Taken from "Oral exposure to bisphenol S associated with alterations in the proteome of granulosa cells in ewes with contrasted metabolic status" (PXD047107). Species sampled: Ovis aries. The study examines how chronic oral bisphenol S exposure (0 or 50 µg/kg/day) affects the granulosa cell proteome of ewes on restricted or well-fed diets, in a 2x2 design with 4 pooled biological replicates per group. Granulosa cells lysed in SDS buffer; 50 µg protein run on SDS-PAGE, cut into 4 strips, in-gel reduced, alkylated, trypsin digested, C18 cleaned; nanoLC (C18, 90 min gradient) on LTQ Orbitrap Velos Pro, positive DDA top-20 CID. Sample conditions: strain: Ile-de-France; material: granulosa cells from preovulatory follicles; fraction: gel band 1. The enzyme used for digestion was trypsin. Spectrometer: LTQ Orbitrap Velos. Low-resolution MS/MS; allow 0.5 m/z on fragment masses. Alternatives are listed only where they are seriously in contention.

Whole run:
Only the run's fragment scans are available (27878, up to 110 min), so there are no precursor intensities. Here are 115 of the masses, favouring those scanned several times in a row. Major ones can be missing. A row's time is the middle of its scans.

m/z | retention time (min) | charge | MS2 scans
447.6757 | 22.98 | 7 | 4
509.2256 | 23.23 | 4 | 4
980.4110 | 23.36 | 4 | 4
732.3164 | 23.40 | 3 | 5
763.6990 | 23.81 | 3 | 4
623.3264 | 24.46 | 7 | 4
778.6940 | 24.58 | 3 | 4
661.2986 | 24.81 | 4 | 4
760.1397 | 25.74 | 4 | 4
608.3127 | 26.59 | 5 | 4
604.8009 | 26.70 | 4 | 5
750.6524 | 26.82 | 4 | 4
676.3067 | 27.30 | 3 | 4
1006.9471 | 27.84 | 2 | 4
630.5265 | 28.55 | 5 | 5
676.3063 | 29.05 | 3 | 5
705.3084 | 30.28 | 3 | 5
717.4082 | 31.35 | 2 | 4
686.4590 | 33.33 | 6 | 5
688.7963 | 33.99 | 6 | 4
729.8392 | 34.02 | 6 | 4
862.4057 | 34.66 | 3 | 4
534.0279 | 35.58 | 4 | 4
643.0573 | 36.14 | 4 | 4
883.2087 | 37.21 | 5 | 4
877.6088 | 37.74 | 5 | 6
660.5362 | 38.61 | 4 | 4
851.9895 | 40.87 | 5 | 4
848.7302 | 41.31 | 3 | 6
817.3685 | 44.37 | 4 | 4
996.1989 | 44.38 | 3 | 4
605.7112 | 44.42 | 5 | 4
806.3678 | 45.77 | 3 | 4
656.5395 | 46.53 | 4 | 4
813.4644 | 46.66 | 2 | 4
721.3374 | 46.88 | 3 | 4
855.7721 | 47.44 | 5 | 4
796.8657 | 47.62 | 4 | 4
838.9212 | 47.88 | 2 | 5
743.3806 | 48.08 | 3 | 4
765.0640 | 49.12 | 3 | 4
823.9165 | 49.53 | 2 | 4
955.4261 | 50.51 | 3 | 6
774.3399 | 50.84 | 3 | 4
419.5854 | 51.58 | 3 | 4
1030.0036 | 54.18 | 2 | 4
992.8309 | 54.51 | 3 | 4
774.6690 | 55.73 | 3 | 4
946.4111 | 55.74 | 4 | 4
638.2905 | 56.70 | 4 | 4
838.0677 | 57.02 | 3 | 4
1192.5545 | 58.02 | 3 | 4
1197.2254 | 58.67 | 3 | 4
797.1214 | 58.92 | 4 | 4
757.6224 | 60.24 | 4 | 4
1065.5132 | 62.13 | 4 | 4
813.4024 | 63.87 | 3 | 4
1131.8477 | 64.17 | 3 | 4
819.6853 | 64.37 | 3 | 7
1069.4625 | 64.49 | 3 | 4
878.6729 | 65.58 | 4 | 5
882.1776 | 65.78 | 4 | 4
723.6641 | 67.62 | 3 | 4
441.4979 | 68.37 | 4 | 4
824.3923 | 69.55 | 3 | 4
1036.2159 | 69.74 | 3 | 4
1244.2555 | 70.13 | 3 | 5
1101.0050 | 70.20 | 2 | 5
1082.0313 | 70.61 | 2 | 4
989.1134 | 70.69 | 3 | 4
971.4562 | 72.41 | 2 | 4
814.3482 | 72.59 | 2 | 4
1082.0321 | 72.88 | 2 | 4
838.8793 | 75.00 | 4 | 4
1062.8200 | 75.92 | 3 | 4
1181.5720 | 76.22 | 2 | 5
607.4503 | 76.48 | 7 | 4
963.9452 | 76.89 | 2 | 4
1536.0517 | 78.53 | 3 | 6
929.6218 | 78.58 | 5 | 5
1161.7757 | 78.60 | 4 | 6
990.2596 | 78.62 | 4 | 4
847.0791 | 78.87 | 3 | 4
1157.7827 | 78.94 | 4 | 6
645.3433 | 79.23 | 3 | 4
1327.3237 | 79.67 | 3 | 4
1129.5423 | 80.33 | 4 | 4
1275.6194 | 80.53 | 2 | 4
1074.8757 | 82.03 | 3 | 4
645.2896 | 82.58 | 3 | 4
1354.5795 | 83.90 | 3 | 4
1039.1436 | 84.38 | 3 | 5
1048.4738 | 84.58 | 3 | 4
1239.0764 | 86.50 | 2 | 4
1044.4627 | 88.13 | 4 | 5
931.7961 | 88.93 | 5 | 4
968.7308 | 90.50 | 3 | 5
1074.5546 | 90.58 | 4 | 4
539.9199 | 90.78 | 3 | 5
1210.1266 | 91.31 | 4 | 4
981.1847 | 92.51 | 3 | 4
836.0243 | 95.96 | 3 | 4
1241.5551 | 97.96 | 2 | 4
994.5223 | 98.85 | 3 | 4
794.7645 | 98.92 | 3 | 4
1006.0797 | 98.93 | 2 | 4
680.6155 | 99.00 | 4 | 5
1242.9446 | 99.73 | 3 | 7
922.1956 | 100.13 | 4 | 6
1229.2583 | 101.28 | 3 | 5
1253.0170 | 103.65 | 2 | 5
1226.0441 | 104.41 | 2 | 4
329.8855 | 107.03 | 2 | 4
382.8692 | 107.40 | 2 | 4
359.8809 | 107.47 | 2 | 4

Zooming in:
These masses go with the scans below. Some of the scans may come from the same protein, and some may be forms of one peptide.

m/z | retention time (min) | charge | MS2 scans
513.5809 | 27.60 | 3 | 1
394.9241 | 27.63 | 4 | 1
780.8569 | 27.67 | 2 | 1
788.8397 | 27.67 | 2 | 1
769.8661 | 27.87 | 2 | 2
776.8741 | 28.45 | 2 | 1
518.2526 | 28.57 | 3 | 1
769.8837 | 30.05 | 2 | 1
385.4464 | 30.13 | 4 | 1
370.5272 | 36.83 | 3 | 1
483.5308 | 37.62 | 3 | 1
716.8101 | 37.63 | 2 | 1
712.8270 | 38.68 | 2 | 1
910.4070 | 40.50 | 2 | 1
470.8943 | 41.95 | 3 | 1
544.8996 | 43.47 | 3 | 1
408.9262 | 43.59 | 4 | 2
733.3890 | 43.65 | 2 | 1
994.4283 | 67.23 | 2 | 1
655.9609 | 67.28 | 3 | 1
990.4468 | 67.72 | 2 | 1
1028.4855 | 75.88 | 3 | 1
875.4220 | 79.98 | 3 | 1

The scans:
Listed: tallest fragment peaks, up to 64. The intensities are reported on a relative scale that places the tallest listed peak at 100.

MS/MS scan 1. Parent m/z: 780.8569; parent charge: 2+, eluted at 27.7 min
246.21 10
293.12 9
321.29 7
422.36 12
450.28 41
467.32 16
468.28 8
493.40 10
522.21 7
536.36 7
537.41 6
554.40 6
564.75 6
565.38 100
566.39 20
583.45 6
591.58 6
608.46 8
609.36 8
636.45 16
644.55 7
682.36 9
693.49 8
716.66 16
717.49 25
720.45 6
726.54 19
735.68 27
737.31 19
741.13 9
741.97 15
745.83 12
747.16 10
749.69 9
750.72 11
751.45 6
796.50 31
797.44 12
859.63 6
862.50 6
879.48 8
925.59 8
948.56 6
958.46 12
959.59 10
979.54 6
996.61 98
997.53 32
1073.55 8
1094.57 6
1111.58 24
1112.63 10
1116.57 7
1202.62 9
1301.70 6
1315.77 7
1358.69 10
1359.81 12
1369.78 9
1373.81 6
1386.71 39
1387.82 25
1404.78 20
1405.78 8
Interpreted peaks: [(246.21, "y2 +AR"), (682.36, "y5 +C(+57.02)YL"), (796.50, "y6 +N"), (925.59, "y7 +E"), (996.61, "y8 +A"), (1111.58, "y9 +D"), (450.28, "b4"), (565.38, "b5 +D"), (636.45, "b6 +A"), (879.48, "b8 +EN"), (1202.62, "b10 +C(+57.02)Y"), (1315.77, "b11 +L"), (1386.71, "b12 +A"), (979.54, "y8-NH3"), (1094.57, "y9-NH3"), (862.50, "b8-NH3"), (422.36, "a4"), (608.46, "a6"), (1358.69, "a12"), (566.39, "b5 13C"), (797.44, "y6 13C"), (997.53, "y8 13C"), (1112.63, "y9 13C"), (1387.82, "b12 13C")]
Suggested sequence: KAVEDAENC(+57.02)YLAR and a sodium ion in place of a proton (+21.982 Da), position not fixed by the fragments (probable)
Protein: Signal recognition particle receptor subunit beta (JEQ12_001804, A0A836AQP3)

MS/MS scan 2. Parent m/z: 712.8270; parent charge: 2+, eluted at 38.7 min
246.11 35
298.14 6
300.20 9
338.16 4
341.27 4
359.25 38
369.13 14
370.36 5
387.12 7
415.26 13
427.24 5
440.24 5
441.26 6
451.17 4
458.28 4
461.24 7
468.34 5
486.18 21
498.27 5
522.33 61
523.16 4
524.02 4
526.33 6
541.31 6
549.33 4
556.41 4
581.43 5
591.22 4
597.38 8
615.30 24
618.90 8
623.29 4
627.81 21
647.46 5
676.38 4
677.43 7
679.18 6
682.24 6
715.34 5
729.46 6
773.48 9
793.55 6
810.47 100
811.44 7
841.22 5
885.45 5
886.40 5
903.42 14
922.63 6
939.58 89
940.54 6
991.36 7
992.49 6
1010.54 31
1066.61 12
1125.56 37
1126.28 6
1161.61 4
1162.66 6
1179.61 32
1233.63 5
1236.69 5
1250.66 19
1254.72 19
Relative to scan 1, the neutral mass is about 136.06 Da lighter. The peaks in common include scan 1's y2. Moved by the same mass: scan 1's b10 to 1066.61 (b9 here), b11 to 1179.61 (b10 here), b12 to 1250.66 (b11 here).
Interpreted peaks: [(246.11, "y2 +AR"), (359.25, "y3 +L"), (522.33, "y4 +Y"), (810.47, "y6 +NC(+71.04)"), (939.58, "y7 +E"), (1010.54, "y8 +A"), (1125.56, "y9 +D"), (1254.72, "y10 +E"), (627.81, "y10++"), (677.43, "y11++ +V"), (300.20, "b3 +AVE"), (415.26, "b4 +D"), (486.18, "b5 +A"), (615.30, "b6 +E"), (729.46, "b7 +N"), (903.42, "b8 +C(+71.04)"), (1066.61, "b9 +Y"), (1179.61, "b10 +L"), (1250.66, "b11 +A"), (341.27, "y3-H2O"), (1236.69, "y10-H2O"), (468.34, "b5-H2O"), (597.38, "b6-H2O"), (885.45, "b8-H2O"), (1161.61, "b10-H2O"), (1233.63, "b11-NH3"), (458.28, "a5"), (523.16, "y4 13C"), (811.44, "y6 13C"), (940.54, "y7 13C")]
Suggested sequence: AVEDAENC(+71.04)YLAR (probable)
Protein: Signal recognition particle receptor subunit beta (JEQ12_001804, A0A836AQP3)

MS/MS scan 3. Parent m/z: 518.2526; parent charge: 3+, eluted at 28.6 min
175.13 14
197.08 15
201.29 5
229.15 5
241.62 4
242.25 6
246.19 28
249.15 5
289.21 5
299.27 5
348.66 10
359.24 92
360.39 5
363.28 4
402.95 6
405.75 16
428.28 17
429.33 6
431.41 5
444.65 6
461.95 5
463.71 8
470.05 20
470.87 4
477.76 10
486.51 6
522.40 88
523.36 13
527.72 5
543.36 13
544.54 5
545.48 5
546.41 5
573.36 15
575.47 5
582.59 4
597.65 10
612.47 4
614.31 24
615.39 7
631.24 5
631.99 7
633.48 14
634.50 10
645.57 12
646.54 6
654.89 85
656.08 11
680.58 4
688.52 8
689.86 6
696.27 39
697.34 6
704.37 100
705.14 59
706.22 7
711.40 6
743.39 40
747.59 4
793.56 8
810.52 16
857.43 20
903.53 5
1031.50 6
Relative to scan 2, the neutral mass is about 128.10 Da heavier. Recurring here: scan 2's y2, y3, y4 and y6. Moved by the same mass: that scan's b3 to 428.28 (b4 here), b4 to 543.36 (b5 here), b5 to 614.31 (b6 here), b6 to 743.39 (b7 here), b7 to 857.43 (b8 here).
Interpreted peaks: [(175.13, "y1 +R"), (246.19, "y2 +A"), (359.24, "y3 +L"), (522.40, "y4 +Y"), (696.27, "y5 +C(+71.04)"), (348.66, "y5++"), (810.52, "y6 +N"), (405.75, "y6++"), (470.05, "y7++ +E"), (299.27, "b3 +KAV"), (428.28, "b4 +E"), (543.36, "b5 +D"), (614.31, "b6 +A"), (743.39, "b7 +E"), (857.43, "b8 +N"), (1031.50, "b9 +C(+71.04)"), (597.65, "b10++ +Y"), (689.86, "b12++ +LA"), (229.15, "y2-NH3"), (645.57, "b11-H2O++"), (360.39, "y3 13C"), (523.36, "y4 13C"), (544.54, "b5 13C"), (615.39, "b6 13C"), (697.34, "y5 13C")]
Suggested sequence: KAVEDAENC(+71.04)YLAR (probable)
Protein: Signal recognition particle receptor subunit beta (JEQ12_001804, A0A836AQP3)

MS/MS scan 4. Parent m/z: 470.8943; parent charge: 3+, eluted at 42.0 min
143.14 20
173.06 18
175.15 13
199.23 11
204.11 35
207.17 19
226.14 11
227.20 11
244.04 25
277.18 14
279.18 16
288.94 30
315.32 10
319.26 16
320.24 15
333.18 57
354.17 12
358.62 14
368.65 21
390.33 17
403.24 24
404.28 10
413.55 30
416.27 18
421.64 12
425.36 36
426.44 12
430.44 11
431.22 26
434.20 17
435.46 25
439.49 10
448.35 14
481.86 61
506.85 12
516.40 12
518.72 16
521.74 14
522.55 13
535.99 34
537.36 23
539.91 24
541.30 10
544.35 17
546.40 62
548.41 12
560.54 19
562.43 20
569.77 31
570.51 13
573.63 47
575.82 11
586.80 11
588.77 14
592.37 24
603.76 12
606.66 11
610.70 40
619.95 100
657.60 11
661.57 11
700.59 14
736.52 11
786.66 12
Interpreted peaks: [(175.15, "y1 +R"), (333.18, "y3 +GT"), (448.35, "y4 +D"), (288.94, "y5++ +K"), (368.65, "y6++ +C(+57.02)"), (425.36, "y7++ +L"), (481.86, "y8++ +L"), (546.40, "y9++ +E"), (619.95, "y10++ +F"), (413.55, "y10+++"), (173.06, "b2 +GD"), (539.91, "b9++"), (431.22, "y4-NH3 or b4-H2O")]
Suggested sequence: GDFELLC(+57.02)KDGTR (confident)
Protein: Signal recognition particle receptor subunit beta (JEQ12_001804, A0A836AQP3)

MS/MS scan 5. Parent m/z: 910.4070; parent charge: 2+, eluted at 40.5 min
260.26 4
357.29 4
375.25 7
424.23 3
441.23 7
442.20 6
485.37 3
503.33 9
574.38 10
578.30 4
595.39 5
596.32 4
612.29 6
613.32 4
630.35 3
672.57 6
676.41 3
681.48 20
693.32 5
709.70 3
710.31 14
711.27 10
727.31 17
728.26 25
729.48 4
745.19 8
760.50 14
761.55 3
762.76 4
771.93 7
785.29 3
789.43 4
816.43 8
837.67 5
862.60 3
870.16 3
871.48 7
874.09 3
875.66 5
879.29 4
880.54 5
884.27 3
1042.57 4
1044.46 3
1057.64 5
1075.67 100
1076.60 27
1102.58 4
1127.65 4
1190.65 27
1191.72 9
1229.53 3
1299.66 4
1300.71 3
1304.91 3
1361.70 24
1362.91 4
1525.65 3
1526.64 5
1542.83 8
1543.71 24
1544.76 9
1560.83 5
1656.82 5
Interpreted peaks: [(260.26, "y2 +LK"), (375.25, "y3 +D"), (503.33, "y4 +K"), (574.38, "y5 +A"), (760.50, "y6 +W"), (1075.67, "y9 +GEE"), (1190.65, "y10 +N(+0.98)"), (1361.70, "y12 +GN"), (681.48, "y12++"), (789.43, "y14++ +TD"), (630.35, "b6"), (745.19, "b7 +N(+0.98)"), (357.29, "y3-H2O"), (485.37, "y4-H2O"), (871.48, "y7-H2O"), (1057.64, "y9-H2O"), (441.23, "b4-H2O"), (612.29, "b6-H2O"), (727.31, "b7-H2O"), (728.26, "b7-NH3"), (785.29, "b8-NH3"), (1229.53, "b11-NH3"), (1299.66, "b12-H2O"), (1543.71, "b14-NH3"), (1656.82, "b15-NH3"), (761.55, "y6 13C"), (1076.60, "y9 13C"), (1191.72, "y10 13C"), (1300.71, "b12-H2O 13C"), (1544.76, "b14-NH3 13C")]
Suggested sequence: QNTDGNN(+0.98)GEEWAKDLK (confident)
Protein: Signal recognition particle receptor subunit beta (JEQ12_001804, A0A836AQP3)

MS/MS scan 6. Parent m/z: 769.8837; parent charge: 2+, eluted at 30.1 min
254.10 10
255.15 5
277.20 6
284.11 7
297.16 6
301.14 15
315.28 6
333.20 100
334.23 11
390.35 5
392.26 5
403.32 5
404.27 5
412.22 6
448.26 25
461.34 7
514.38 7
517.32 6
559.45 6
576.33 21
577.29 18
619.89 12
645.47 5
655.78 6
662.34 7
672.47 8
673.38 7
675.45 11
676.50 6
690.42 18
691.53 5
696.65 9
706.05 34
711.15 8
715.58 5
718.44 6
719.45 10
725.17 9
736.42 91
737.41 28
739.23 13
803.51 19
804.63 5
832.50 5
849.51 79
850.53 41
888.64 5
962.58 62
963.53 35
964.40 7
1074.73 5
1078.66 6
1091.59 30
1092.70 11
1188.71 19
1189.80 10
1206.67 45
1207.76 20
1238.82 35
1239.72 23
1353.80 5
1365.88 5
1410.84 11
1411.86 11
Relative to scan 4, this peptide measures about 128.09 Da heavier. The peaks in common include that scan's y3 and y10++. Moved by the same mass: that scan's b2 to 301.14 (b3 here), y4 to 576.33 (y5 here).
Interpreted peaks: [(333.20, "y3 +GTR"), (576.33, "y5 +KD"), (736.42, "y6 +C(+57.02)"), (849.51, "y7 +L"), (962.58, "y8 +L"), (1091.59, "y9 +E"), (1238.82, "y10 +F"), (619.89, "y10++"), (1353.80, "y11 +D"), (1410.84, "y12 +G"), (706.05, "y12++"), (301.14, "b3 +KGD"), (577.29, "b5 +FE"), (690.42, "b6 +L"), (803.51, "b7 +L"), (1206.67, "b10 +C(+57.02)KD"), (315.28, "y3-H2O"), (718.44, "y6-H2O"), (719.45, "y6-NH3"), (832.50, "y7-NH3"), (284.11, "b3-NH3"), (672.47, "b6-H2O"), (1188.71, "b10-H2O"), (662.34, "a6"), (448.26, "y4 or b4"), (691.53, "b6 13C"), (737.41, "y6 13C"), (804.63, "b7 13C"), (850.53, "y7 13C"), (1092.70, "y9 13C"), (1189.80, "b10-H2O 13C"), (1207.76, "b10 13C"), (1239.72, "y10 13C"), (1411.86, "y12 13C")]
Suggested sequence: KGDFELLC(+57.02)KDGTR (confident)
Protein: Signal recognition particle receptor subunit beta (JEQ12_001804, A0A836AQP3)

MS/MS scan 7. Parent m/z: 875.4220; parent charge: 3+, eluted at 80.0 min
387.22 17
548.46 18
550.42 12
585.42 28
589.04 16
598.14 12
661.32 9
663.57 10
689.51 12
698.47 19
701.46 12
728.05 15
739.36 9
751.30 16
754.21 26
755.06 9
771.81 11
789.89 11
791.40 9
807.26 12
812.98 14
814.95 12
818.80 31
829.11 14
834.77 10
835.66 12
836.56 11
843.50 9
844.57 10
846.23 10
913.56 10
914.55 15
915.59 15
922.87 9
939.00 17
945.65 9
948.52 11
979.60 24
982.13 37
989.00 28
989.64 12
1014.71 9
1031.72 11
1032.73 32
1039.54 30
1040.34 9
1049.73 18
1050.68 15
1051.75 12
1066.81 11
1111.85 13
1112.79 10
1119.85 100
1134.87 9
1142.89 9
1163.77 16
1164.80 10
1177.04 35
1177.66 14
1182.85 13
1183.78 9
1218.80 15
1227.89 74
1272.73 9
Interpreted peaks: [(548.46, "y4"), (663.57, "y5 +D"), (791.40, "y6 +K"), (979.60, "y8 +TS"), (1066.81, "y9 +S"), (728.05, "y12++ +LFQ"), (945.65, "y15++ +NFC(+71.04)"), (989.00, "y16++ +S"), (1119.85, "y18++ +C(+57.02)T"), (1177.04, "y19++ +D"), (1227.89, "y20++ +T"), (818.80, "y20+++"), (387.22, "b4")]
Suggested sequence: AVTDC(+57.02)TSNFC(+71.04)LFQSTSKDLLFR (probable)
Protein: Signal recognition particle receptor subunit beta (JEQ12_001804, A0A836AQP3)

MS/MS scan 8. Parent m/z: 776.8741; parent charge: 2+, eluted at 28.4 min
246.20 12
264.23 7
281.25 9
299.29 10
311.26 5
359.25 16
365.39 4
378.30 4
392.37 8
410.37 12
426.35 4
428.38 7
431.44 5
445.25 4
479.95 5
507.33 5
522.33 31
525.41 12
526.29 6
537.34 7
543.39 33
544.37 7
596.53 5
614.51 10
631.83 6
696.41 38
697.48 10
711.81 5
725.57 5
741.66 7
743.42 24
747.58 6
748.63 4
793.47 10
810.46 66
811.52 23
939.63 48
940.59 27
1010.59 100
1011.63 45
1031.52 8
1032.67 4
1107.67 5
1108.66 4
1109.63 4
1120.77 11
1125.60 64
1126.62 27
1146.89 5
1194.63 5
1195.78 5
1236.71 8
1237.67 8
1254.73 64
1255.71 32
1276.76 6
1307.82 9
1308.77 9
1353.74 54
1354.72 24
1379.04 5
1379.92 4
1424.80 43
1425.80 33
The same neutral mass as scan 3, at another charge and at about the same time. Shared peaks include scan 3's b6, b7, b9, y2, y3, y4, y5 and y6.
Interpreted peaks: [(246.20, "y2 +AR"), (359.25, "y3 +L"), (522.33, "y4 +Y"), (696.41, "y5 +C(+71.04)"), (810.46, "y6 +N"), (939.63, "y7 +E"), (1010.59, "y8 +A"), (1125.60, "y9 +D"), (1254.73, "y10 +E"), (1353.74, "y11 +V"), (1424.80, "y12 +A"), (299.29, "b3 +KAV"), (428.38, "b4 +E"), (543.39, "b5 +D"), (614.51, "b6 +A"), (743.42, "b7 +E"), (1031.52, "b9 +NC(+71.04)"), (1194.63, "b10 +Y"), (1307.82, "b11 +L"), (793.47, "y6-NH3"), (1107.67, "y9-H2O"), (1236.71, "y10-H2O"), (281.25, "b3-H2O"), (410.37, "b4-H2O"), (525.41, "b5-H2O"), (596.53, "b6-H2O"), (725.57, "b7-H2O"), (544.37, "b5 13C"), (697.48, "y5 13C"), (811.52, "y6 13C"), (940.59, "y7 13C"), (1011.63, "y8 13C"), (1032.67, "b9 13C"), (1108.66, "y9-H2O 13C"), (1126.62, "y9 13C"), (1237.67, "y10-H2O 13C"), (1255.71, "y10 13C"), (1308.77, "b11 13C"), (1354.72, "y11 13C"), (1425.80, "y12 13C")]
Suggested sequence: KAVEDAENC(+71.04)YLAR (probable)
Protein: Signal recognition particle receptor subunit beta (JEQ12_001804, A0A836AQP3)

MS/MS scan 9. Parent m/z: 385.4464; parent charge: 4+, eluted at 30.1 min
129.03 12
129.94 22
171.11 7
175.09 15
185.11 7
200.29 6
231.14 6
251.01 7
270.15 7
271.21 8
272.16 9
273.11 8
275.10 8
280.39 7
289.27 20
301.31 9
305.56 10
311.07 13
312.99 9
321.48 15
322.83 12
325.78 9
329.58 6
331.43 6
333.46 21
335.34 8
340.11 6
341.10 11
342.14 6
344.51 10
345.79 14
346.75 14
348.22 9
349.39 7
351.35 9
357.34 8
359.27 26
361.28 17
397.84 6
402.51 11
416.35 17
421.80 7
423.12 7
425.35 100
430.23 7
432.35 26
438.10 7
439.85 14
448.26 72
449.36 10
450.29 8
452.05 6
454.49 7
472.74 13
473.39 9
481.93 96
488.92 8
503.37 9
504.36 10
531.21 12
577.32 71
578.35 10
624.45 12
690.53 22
Compared with scan 4, this peptide measures about 128.10 Da heavier. Shared peaks include scan 4's y1, y7++ and y8++. Moved by the same mass: scan 4's b2 to 301.31 (b3 here).
Interpreted peaks: [(175.09, "y1 +R"), (425.35, "y7++"), (481.93, "y8++ +L"), (301.31, "b3 +KGD"), (577.32, "b5 +FE"), (345.79, "b6++ +L"), (402.51, "b7++ +L"), (448.26, "y4 or b4"), (578.35, "b5 13C")]
Suggested sequence: KGDFELLC(+57.02)KDGTR (confident)
Protein: Signal recognition particle receptor subunit beta (JEQ12_001804, A0A836AQP3)

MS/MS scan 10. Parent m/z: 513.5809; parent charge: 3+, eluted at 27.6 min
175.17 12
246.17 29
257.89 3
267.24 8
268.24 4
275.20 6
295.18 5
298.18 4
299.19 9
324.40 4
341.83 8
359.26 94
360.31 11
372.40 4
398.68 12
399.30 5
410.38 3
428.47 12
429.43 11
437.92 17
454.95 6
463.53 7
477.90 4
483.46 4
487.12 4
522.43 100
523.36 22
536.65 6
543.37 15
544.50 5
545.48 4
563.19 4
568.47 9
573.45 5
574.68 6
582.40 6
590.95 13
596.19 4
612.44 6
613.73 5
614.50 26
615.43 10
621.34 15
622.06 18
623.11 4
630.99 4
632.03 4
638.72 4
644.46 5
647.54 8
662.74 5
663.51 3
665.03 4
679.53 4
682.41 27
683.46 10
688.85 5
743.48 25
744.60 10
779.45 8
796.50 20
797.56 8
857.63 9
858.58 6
Compared with scan 8, this peptide measures about 14.01 Da lighter. Recurring here: scan 8's b4, b5, b6, b7, y2, y3 and y4. Shifted by that mass: scan 8's y5 to 682.41, y6 to 796.50.
Interpreted peaks: [(175.17, "y1 +R"), (246.17, "y2 +A"), (359.26, "y3 +L"), (522.43, "y4 +Y"), (682.41, "y5 +C(+57.02)"), (341.83, "y5++"), (796.50, "y6 +N"), (398.68, "y6++"), (463.53, "y7++ +E"), (428.47, "b4"), (543.37, "b5 +D"), (614.50, "b6 +A"), (743.48, "b7 +E"), (372.40, "b7++"), (857.63, "b8 +N"), (590.95, "b10++ +C(+57.02)Y"), (647.54, "b11++ +L"), (410.38, "b4-H2O"), (360.31, "y3 13C"), (523.36, "y4 13C"), (544.50, "b5 13C"), (615.43, "b6 13C"), (683.46, "y5 13C"), (744.60, "b7 13C"), (797.56, "y6 13C"), (858.58, "b8 13C")]
Suggested sequence: KAVEDAENC(+57.02)YLAR (confident)
Protein: Signal recognition particle receptor subunit beta (JEQ12_001804, A0A836AQP3)

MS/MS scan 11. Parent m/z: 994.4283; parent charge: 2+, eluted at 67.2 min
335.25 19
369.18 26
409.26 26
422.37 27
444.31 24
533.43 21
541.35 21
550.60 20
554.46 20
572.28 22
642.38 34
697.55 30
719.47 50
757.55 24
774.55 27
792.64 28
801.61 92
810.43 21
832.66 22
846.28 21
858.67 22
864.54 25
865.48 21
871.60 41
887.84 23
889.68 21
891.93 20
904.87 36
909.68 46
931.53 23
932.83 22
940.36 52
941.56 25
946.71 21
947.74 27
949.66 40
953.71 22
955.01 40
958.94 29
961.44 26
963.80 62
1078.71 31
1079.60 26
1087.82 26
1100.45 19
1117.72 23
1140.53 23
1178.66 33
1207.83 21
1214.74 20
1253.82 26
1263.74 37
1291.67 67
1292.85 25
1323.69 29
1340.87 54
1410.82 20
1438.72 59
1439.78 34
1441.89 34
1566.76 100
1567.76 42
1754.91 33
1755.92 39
Interpreted peaks: nothing assigned
Suggested sequence: no confident match

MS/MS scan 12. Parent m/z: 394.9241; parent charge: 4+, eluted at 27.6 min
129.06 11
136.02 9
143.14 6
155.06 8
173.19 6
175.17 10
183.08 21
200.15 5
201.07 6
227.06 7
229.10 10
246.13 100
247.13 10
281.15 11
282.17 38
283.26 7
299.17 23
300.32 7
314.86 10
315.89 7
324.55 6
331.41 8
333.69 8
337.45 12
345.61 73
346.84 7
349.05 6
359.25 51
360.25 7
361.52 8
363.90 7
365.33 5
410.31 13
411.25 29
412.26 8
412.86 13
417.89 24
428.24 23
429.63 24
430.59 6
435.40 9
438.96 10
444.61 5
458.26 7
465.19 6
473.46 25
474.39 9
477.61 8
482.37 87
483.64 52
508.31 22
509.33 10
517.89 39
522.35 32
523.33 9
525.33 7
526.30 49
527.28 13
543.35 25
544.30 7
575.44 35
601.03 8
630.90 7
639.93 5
Interpreted peaks: nothing assigned
Suggested sequence: no peptide assigned

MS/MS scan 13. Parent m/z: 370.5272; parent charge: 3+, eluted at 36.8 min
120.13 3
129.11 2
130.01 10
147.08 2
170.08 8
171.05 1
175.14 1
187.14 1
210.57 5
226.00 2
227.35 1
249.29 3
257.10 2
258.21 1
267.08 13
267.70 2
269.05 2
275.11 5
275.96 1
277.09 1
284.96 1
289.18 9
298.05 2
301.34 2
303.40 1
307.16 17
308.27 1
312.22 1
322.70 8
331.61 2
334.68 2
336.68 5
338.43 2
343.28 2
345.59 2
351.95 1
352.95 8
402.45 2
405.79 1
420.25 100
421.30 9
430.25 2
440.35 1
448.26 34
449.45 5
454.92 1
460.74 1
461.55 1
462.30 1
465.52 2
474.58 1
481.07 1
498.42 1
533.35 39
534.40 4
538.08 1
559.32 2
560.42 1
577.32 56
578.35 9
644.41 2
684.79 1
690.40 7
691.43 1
Against scan 6, this peptide measures about 429.19 Da lighter. The peaks in common include that scan's b5 and b6. Shifted by that mass: that scan's y5 to 147.08 (y1 here), y6 to 307.16 (y2 here), y7 to 420.25 (y3 here), y8 to 533.35 (y4 here).
Interpreted peaks: [(147.08, "y1 +K"), (307.16, "y2 +C(+57.02)"), (420.25, "y3 +L"), (210.57, "y3++"), (533.35, "y4 +L"), (267.08, "y4++"), (448.26, "b4"), (577.32, "b5 +E"), (690.40, "b6 +L"), (322.70, "y5-H2O++"), (336.68, "b6-H2O++"), (289.18, "b5++ or y2-H2O"), (120.13, "imm. F"), (421.30, "y3 13C"), (449.45, "b4 13C"), (534.40, "y4 13C"), (578.35, "b5 13C"), (691.43, "b6 13C")]
Suggested sequence: KGDFELLC(+57.02)K (confident)
Protein: Signal recognition particle receptor subunit beta (JEQ12_001804, A0A836AQP3)

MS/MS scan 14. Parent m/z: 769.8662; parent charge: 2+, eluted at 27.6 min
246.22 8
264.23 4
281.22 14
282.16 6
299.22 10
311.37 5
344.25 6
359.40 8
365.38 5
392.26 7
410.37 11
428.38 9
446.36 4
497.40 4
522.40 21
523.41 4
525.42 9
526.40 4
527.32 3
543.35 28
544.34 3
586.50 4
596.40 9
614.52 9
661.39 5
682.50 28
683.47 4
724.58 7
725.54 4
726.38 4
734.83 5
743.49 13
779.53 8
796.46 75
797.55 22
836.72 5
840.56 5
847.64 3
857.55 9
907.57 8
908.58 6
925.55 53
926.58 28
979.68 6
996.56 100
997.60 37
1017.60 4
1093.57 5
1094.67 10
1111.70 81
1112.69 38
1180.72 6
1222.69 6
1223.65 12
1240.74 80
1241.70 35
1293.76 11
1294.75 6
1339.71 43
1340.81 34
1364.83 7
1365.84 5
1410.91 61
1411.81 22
Same neutral mass as scan 10, in a different charge state and at about the same time. Recurring here: that scan's b6, b7, b8, y2, y3, y4, y5 and y6.
Interpreted peaks: [(246.22, "y2 +AR"), (359.40, "y3 +L"), (522.40, "y4 +Y"), (682.50, "y5 +C(+57.02)"), (796.46, "y6 +N"), (925.55, "y7 +E"), (996.56, "y8 +A"), (1111.70, "y9 +D"), (1240.74, "y10 +E"), (1339.71, "y11 +V"), (1410.91, "y12 +A"), (299.22, "b3 +KAV"), (428.38, "b4 +E"), (543.35, "b5 +D"), (614.52, "b6 +A"), (743.49, "b7 +E"), (857.55, "b8 +N"), (1017.60, "b9 +C(+57.02)"), (1180.72, "b10 +Y"), (1293.76, "b11 +L"), (1364.83, "b12 +A"), (779.53, "y6-NH3"), (907.57, "y7-H2O"), (979.68, "y8-NH3"), (1093.57, "y9-H2O"), (1094.67, "y9-NH3"), (1222.69, "y10-H2O"), (1223.65, "y10-NH3"), (661.39, "y11-H2O++"), (281.22, "b3-H2O"), (410.37, "b4-H2O"), (525.42, "b5-H2O"), (596.40, "b6-H2O"), (840.56, "b8-NH3"), (586.50, "a6"), (523.41, "y4 13C"), (544.34, "b5 13C"), (683.47, "y5 13C"), (797.55, "y6 13C"), (926.58, "y7 13C"), (997.60, "y8 13C"), (1112.69, "y9 13C"), (1241.70, "y10 13C"), (1294.75, "b11 13C"), (1340.81, "y11 13C"), (1365.84, "b12 13C"), (1411.81, "y12 13C")]
Suggested sequence: KAVEDAENC(+57.02)YLAR (confident)
Protein: Signal recognition particle receptor subunit beta (JEQ12_001804, A0A836AQP3)

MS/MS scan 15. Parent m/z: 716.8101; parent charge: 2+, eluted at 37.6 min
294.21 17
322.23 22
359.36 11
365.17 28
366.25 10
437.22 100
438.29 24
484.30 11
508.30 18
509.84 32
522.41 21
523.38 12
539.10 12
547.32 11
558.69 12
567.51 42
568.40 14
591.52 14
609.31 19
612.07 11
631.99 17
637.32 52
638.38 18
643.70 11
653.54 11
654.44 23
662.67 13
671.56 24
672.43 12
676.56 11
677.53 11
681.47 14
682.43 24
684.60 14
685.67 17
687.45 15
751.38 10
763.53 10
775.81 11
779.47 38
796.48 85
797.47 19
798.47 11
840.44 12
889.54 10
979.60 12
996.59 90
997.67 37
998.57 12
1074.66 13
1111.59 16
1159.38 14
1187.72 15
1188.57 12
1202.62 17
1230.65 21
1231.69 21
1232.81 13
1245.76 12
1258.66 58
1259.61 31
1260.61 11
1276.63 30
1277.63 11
Compared with scan 1, this peptide measures about 128.09 Da lighter. The peaks in common include scan 1's y5, y6, y8 and y9. Shifted by that mass: scan 1's b4 to 322.23 (b3 here), b5 to 437.22 (b4 here), b6 to 508.30 (b5 here), b8 to 751.38 (b7 here), b12 to 1258.66 (b11 here).
Interpreted peaks: [(359.36, "y3 +LAR"), (522.41, "y4 +Y"), (682.43, "y5 +C(+57.02)"), (796.48, "y6 +N"), (996.59, "y8 +AE"), (1111.59, "y9 +D"), (631.99, "y10++ +E(+21.98)"), (681.47, "y11++ +V"), (322.23, "b3 +AVE(+21.98)"), (437.22, "b4 +D"), (508.30, "b5 +A"), (637.32, "b6 +E"), (751.38, "b7 +N"), (1258.66, "b11"), (779.47, "y6-NH3"), (294.21, "a3"), (609.31, "a6"), (1230.65, "a11"), (438.29, "b4 13C"), (638.38, "b6 13C"), (797.47, "y6 13C"), (997.67, "y8 13C"), (1259.61, "b11 13C")]
Suggested sequence: AVEDAENC(+57.02)YLAR, carrying a sodium ion in place of a proton (+21.982 Da) at an undetermined site (probable)
Protein: Signal recognition particle receptor subunit beta (JEQ12_001804, A0A836AQP3)

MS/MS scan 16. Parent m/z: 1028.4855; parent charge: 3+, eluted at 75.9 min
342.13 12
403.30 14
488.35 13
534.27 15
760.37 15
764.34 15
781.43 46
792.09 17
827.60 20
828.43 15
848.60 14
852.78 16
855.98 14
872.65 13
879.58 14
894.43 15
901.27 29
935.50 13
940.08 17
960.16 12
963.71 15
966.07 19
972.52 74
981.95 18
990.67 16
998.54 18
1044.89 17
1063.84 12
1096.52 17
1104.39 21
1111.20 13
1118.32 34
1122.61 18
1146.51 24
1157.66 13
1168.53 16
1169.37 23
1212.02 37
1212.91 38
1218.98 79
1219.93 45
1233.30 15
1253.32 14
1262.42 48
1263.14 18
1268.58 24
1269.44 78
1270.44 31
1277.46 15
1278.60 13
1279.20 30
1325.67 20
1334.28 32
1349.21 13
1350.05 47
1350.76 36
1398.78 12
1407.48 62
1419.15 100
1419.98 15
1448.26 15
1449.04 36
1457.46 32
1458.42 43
Interpreted peaks: [(781.43, "y6"), (894.43, "y7 +L"), (1122.61, "y9 +DL"), (827.60, "y14++"), (901.27, "y15++ +F"), (1111.20, "y18++ +FC(+57.02)L"), (1168.53, "y19++ +N"), (1212.02, "y20++ +S"), (1262.42, "y21++ +T"), (1349.21, "y22++ +C(+71.04)"), (1457.46, "y24++ +TD"), (1419.15, "b24++"), (764.34, "y6-NH3"), (1253.32, "y21-H2O++")]
Suggested sequence: AVTDC(+71.04)TSNFC(+57.02)LFQSTSKDLLFRDDTK (possible)
Protein: Signal recognition particle receptor subunit beta (JEQ12_001804, A0A836AQP3), if the peptide is right

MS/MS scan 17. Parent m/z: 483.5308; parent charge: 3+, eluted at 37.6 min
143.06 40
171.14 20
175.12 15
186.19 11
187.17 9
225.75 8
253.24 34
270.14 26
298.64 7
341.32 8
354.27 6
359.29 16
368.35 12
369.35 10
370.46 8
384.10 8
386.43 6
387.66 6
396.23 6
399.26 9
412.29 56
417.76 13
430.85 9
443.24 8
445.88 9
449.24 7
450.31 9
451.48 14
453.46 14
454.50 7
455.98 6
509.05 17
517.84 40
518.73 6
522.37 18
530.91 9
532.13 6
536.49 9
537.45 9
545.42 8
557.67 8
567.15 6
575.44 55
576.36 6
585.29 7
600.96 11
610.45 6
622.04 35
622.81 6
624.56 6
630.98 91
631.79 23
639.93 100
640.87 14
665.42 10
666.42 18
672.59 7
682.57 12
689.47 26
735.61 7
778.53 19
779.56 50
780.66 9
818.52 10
Against scan 15, this peptide measures about 15.96 Da heavier. Recurring here: that scan's y3 and y4. Shifted by that mass, divided by the ion's charge: scan 15's y10++ to 639.93, y11++ to 689.47.
Interpreted peaks: [(175.12, "y1 +R"), (359.29, "y3 +LA"), (522.37, "y4 +Y"), (517.84, "y8++"), (575.44, "y9++ +D"), (639.93, "y10++ +E"), (689.47, "y11++ +V"), (171.14, "b2 +AV"), (384.10, "b7++"), (341.32, "y3-H2O"), (143.06, "a2")]
Suggested sequence: AVEDAENC(+57.02)YLAR, carrying a calcium ion in place of two protons (+37.947 Da) at an undetermined site (probable)
Protein: Signal recognition particle receptor subunit beta (JEQ12_001804, A0A836AQP3)

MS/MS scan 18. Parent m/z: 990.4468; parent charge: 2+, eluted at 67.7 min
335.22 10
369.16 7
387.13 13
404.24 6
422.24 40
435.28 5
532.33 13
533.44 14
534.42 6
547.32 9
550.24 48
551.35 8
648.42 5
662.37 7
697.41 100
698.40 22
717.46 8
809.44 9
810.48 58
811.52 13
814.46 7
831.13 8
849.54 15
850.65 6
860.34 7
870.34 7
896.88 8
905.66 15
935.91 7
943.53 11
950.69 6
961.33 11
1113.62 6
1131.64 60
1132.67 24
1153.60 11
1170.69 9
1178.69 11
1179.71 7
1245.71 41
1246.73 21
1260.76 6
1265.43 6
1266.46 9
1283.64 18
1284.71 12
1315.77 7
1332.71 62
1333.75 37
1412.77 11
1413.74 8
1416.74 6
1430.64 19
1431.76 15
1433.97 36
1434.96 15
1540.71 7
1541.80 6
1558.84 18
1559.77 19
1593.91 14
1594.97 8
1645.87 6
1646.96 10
Compared with scan 7, the neutral mass is about 644.37 Da lighter. The peaks in common include scan 7's b4. Moved by the same mass, divided by the ion's charge: scan 7's y8 to 335.22 (y3 here), y9 to 422.24 (y4 here), y20++ to 905.66 (y15++ here).
Interpreted peaks: [(335.22, "y3 +TSK"), (422.24, "y4 +S"), (550.24, "y5 +Q"), (697.41, "y6 +F"), (810.48, "y7 +L"), (1131.64, "y9 +FC(+71.04)"), (1245.71, "y10 +N"), (1332.71, "y11 +S"), (1433.97, "y12 +T"), (1593.91, "y13 +C(+57.02)"), (905.66, "y15++ +TD"), (387.13, "b4"), (547.32, "b5 +C(+57.02)"), (648.42, "b6 +T"), (849.54, "b8 +SN"), (1170.69, "b10 +FC(+71.04)"), (1283.64, "b11 +L"), (1430.64, "b12 +F"), (1558.84, "b13 +Q"), (1645.87, "b14 +S"), (404.24, "y4-H2O"), (532.33, "y5-H2O"), (533.44, "y5-NH3"), (1113.62, "y9-H2O"), (1315.77, "y11-NH3"), (1416.74, "y12-NH3"), (369.16, "b4-H2O"), (1153.60, "b10-NH3"), (1265.43, "b11-H2O"), (1266.46, "b11-NH3"), (1412.77, "b12-H2O"), (1540.71, "b13-H2O"), (534.42, "y5-NH3 13C"), (551.35, "y5 13C"), (698.40, "y6 13C"), (811.52, "y7 13C"), (850.65, "b8 13C"), (1132.67, "y9 13C"), (1246.73, "y10 13C"), (1284.71, "b11 13C"), (1333.75, "y11 13C"), (1431.76, "b12 13C"), (1434.96, "y12 13C"), (1559.77, "b13 13C"), (1594.97, "y13 13C")]
Suggested sequence: AVTDC(+57.02)TSNFC(+71.04)LFQSTSK (likely)
Protein: Signal recognition particle receptor subunit beta (JEQ12_001804, A0A836AQP3), if the peptide is right

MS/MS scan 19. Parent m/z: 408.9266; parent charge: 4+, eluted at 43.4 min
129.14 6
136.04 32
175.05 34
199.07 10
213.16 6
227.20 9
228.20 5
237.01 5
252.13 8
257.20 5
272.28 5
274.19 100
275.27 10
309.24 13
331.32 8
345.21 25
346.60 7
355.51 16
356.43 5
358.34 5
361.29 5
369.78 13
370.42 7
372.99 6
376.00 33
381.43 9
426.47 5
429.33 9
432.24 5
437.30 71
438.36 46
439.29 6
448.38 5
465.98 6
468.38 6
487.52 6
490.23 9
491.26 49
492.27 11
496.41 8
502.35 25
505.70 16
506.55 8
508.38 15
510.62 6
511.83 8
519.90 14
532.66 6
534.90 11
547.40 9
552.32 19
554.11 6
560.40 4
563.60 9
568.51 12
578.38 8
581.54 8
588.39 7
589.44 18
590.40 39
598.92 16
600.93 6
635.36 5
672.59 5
Interpreted peaks: [(175.05, "y1 +R"), (274.19, "y2 +V"), (437.30, "y3 +Y"), (590.40, "y4 +D(+37.95)"), (519.90, "y8++"), (563.60, "y9++ +S"), (508.38, "b4"), (598.92, "b10++"), (429.33, "y7-H2O++"), (490.23, "b4-H2O"), (491.26, "b4-NH3"), (136.04, "imm. Y"), (492.27, "b4-NH3 13C")]
Suggested sequence: KTYDSYLGDDYVR, carrying a calcium ion in place of two protons (+37.947 Da) at an undetermined site (probable)
Protein: Signal recognition particle receptor subunit beta (JEQ12_001804, A0A836AQP3)

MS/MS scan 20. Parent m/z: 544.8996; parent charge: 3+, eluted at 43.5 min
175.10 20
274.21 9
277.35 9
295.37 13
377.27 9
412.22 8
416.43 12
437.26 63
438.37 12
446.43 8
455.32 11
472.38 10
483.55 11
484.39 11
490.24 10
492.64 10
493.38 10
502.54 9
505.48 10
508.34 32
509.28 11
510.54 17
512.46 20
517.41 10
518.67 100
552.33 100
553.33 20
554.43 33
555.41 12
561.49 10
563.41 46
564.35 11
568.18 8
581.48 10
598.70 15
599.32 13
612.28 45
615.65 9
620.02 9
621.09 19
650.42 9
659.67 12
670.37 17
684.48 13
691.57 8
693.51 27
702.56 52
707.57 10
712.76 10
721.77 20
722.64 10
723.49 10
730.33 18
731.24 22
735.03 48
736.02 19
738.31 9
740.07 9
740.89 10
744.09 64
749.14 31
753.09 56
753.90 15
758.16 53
Same neutral mass as scan 19, in a different charge state and at about the same time. A modification may sit on another residue here, which would move the fragments between the two sites. Recurring here: that scan's b4, b10++, y1, y2, y3 and y9++.
Interpreted peaks: [(175.10, "y1 +R"), (274.21, "y2 +V"), (437.26, "y3 +Y"), (552.33, "y4 +D"), (563.41, "y9++"), (702.56, "y11++ +YD"), (753.09, "y12++ +T"), (508.34, "b4"), (598.70, "b10++"), (490.24, "b4-H2O"), (509.28, "b4 13C"), (553.33, "y4 13C")]
Suggested sequence: KTYDSYLGDDYVR and a calcium ion in place of two protons (+37.947 Da), position not fixed by the fragments (probable)
Protein: Signal recognition particle receptor subunit beta (JEQ12_001804, A0A836AQP3)

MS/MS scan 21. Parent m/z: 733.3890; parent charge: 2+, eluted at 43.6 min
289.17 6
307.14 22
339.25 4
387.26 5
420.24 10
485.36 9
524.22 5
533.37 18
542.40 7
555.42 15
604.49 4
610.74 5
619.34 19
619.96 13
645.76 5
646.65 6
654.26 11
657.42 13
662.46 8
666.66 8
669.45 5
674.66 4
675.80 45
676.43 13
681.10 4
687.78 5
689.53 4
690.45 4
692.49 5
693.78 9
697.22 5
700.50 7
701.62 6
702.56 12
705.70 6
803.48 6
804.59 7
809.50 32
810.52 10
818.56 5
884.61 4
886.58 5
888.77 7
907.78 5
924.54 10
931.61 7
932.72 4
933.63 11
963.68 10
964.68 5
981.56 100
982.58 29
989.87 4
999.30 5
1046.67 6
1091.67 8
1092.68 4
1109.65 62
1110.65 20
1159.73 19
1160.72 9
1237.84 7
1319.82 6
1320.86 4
Against scan 13, the neutral mass is about 356.20 Da heavier. Shared peaks include that scan's y2, y3 and y4. Moved by the same mass: that scan's b4 to 804.59 (b7 here), b5 to 933.63 (b8 here), b6 to 1046.67 (b9 here).
Interpreted peaks: [(307.14, "y2 +C(+57.02)K"), (420.24, "y3 +L"), (533.37, "y4 +L"), (662.46, "y5 +E"), (809.50, "y6 +F"), (924.54, "y7 +D"), (981.56, "y8 +G"), (1109.65, "y9 +K"), (555.42, "y9++"), (1237.84, "y10 +K"), (619.34, "y10++"), (675.80, "y11++ +L"), (485.36, "b4"), (542.40, "b5 +G"), (657.42, "b6 +D"), (804.59, "b7 +F"), (933.63, "b8 +E"), (1046.67, "b9 +L"), (1159.73, "b10 +L"), (1319.82, "b11 +C(+57.02)"), (289.17, "y2-H2O"), (1091.67, "y9-H2O"), (339.25, "b3-H2O"), (810.52, "y6 13C"), (982.58, "y8 13C"), (1110.65, "y9 13C"), (1160.72, "b10 13C"), (1320.86, "b11 13C")]
Suggested sequence: DLKKGDFELLC(+57.02)K (confident)
Protein: Signal recognition particle receptor subunit beta (JEQ12_001804, A0A836AQP3)

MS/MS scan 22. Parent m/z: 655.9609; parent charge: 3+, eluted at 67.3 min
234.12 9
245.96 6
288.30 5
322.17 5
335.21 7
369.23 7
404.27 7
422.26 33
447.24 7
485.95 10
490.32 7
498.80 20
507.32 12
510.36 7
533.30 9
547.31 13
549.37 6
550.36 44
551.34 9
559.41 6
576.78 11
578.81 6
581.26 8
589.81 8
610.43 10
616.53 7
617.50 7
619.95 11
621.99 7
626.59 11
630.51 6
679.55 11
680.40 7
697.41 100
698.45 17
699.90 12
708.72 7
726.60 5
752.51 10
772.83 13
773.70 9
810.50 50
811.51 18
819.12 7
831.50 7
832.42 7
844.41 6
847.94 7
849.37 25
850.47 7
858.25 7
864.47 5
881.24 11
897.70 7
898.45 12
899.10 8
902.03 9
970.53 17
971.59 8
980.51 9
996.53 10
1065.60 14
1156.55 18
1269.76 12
Compared with scan 7, the neutral mass is about 658.38 Da lighter. Shifted by that mass, divided by the ion's charge: scan 7's y15++ to 616.53 (y10++ here), y19++ to 847.94 (y14++ here), y20++ to 898.45 (y15++ here).
Interpreted peaks: [(234.12, "y2 +SK"), (335.21, "y3 +T"), (422.26, "y4 +S"), (550.36, "y5 +Q"), (697.41, "y6 +F"), (810.50, "y7 +L"), (970.53, "y8 +C(+57.02)"), (485.95, "y8++"), (559.41, "y9++ +F"), (616.53, "y10++ +N"), (847.94, "y14++"), (898.45, "y15++ +T"), (547.31, "b5"), (849.37, "b8 +TSN"), (996.53, "b9 +F"), (498.80, "b9++"), (1156.55, "b10 +C(+57.02)"), (578.81, "b10++"), (772.83, "b13++ +LFQ"), (404.27, "y4-H2O"), (533.30, "y5-NH3"), (369.23, "b4-H2O"), (699.90, "b12-H2O++"), (551.34, "y5 13C"), (698.45, "y6 13C"), (811.51, "y7 13C"), (850.47, "b8 13C"), (971.59, "y8 13C")]
Suggested sequence: AVTDC(+57.02)TSNFC(+57.02)LFQSTSK (confident)
Protein: Signal recognition particle receptor subunit beta (JEQ12_001804, A0A836AQP3)

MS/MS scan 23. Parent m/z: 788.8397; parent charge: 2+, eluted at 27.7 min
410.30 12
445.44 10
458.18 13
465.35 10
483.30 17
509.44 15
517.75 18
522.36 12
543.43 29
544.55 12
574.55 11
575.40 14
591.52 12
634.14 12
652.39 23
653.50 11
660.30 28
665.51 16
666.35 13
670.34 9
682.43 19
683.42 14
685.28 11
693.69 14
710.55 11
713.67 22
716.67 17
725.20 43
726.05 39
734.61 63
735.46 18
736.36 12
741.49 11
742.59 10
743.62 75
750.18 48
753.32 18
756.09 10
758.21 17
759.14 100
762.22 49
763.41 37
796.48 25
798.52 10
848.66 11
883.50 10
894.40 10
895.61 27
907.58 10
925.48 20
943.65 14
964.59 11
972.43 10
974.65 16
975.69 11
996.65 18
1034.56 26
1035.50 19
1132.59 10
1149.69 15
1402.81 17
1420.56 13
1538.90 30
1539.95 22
Interpreted peaks: nothing assigned
Suggested sequence: unknown

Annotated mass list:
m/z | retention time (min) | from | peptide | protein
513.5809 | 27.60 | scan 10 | KAVEDAENC(+57.02)YLAR | Signal recognition particle receptor subunit beta (A0A836AQP3)
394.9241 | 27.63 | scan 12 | unknown | -
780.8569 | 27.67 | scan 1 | KAVEDAENC(+57.02)YLAR and a sodium ion in place of a proton (+21.982 Da), position not fixed by the fragments | Signal recognition particle receptor subunit beta (A0A836AQP3)
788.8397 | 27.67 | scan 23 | unknown | -
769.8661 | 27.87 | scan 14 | KAVEDAENC(+57.02)YLAR | Signal recognition particle receptor subunit beta (A0A836AQP3)
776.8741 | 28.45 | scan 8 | KAVEDAENC(+71.04)YLAR | Signal recognition particle receptor subunit beta (A0A836AQP3)
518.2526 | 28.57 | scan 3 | KAVEDAENC(+71.04)YLAR | Signal recognition particle receptor subunit beta (A0A836AQP3)
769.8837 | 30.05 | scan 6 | KGDFELLC(+57.02)KDGTR | Signal recognition particle receptor subunit beta (A0A836AQP3)
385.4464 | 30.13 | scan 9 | KGDFELLC(+57.02)KDGTR | Signal recognition particle receptor subunit beta (A0A836AQP3)
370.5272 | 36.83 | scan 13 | KGDFELLC(+57.02)K | Signal recognition particle receptor subunit beta (A0A836AQP3)
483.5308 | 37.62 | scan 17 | AVEDAENC(+57.02)YLAR and a calcium ion in place of two protons (+37.947 Da), position not fixed by the fragments | Signal recognition particle receptor subunit beta (A0A836AQP3)
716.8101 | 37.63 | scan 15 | AVEDAENC(+57.02)YLAR with a sodium ion in place of a proton (+21.982 Da); the site is not settled | Signal recognition particle receptor subunit beta (A0A836AQP3)
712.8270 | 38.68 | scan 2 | AVEDAENC(+71.04)YLAR | Signal recognition particle receptor subunit beta (A0A836AQP3)
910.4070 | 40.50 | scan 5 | QNTDGNN(+0.98)GEEWAKDLK | Signal recognition particle receptor subunit beta (A0A836AQP3)
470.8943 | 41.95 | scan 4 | GDFELLC(+57.02)KDGTR | Signal recognition particle receptor subunit beta (A0A836AQP3)
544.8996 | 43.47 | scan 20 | KTYDSYLGDDYVR plus a calcium ion in place of two protons (+37.947 Da), site not determined | Signal recognition particle receptor subunit beta (A0A836AQP3)
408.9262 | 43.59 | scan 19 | KTYDSYLGDDYVR + a calcium ion in place of two protons (+37.947 Da) (site open) | Signal recognition particle receptor subunit beta (A0A836AQP3)
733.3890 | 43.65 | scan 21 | DLKKGDFELLC(+57.02)K | Signal recognition particle receptor subunit beta (A0A836AQP3)
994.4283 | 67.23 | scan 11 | unknown | -
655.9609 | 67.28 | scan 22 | AVTDC(+57.02)TSNFC(+57.02)LFQSTSK | Signal recognition particle receptor subunit beta (A0A836AQP3)
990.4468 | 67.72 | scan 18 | AVTDC(+57.02)TSNFC(+71.04)LFQSTSK (uncertain) | Signal recognition particle receptor subunit beta (A0A836AQP3), if the peptide is right
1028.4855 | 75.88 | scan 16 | AVTDC(+71.04)TSNFC(+57.02)LFQSTSKDLLFRDDTK (only a guess) | Signal recognition particle receptor subunit beta (A0A836AQP3), if the peptide is right
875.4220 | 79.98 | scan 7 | AVTDC(+57.02)TSNFC(+71.04)LFQSTSKDLLFR | Signal recognition particle receptor subunit beta (A0A836AQP3)

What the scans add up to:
- Scans 1, 2, 3, 4, 5, 6, 7, 8, 9, 10, 13, 14, 15, 17, 19, 20, 21 and 22: 10 peptides of Signal recognition particle receptor subunit beta (JEQ12_001804, A0A836AQP3). These scans cover residues 1244-1285, 1315-1336 and 1348-1360 of its 1662 residues. Scans 16 and 18 may belong here too.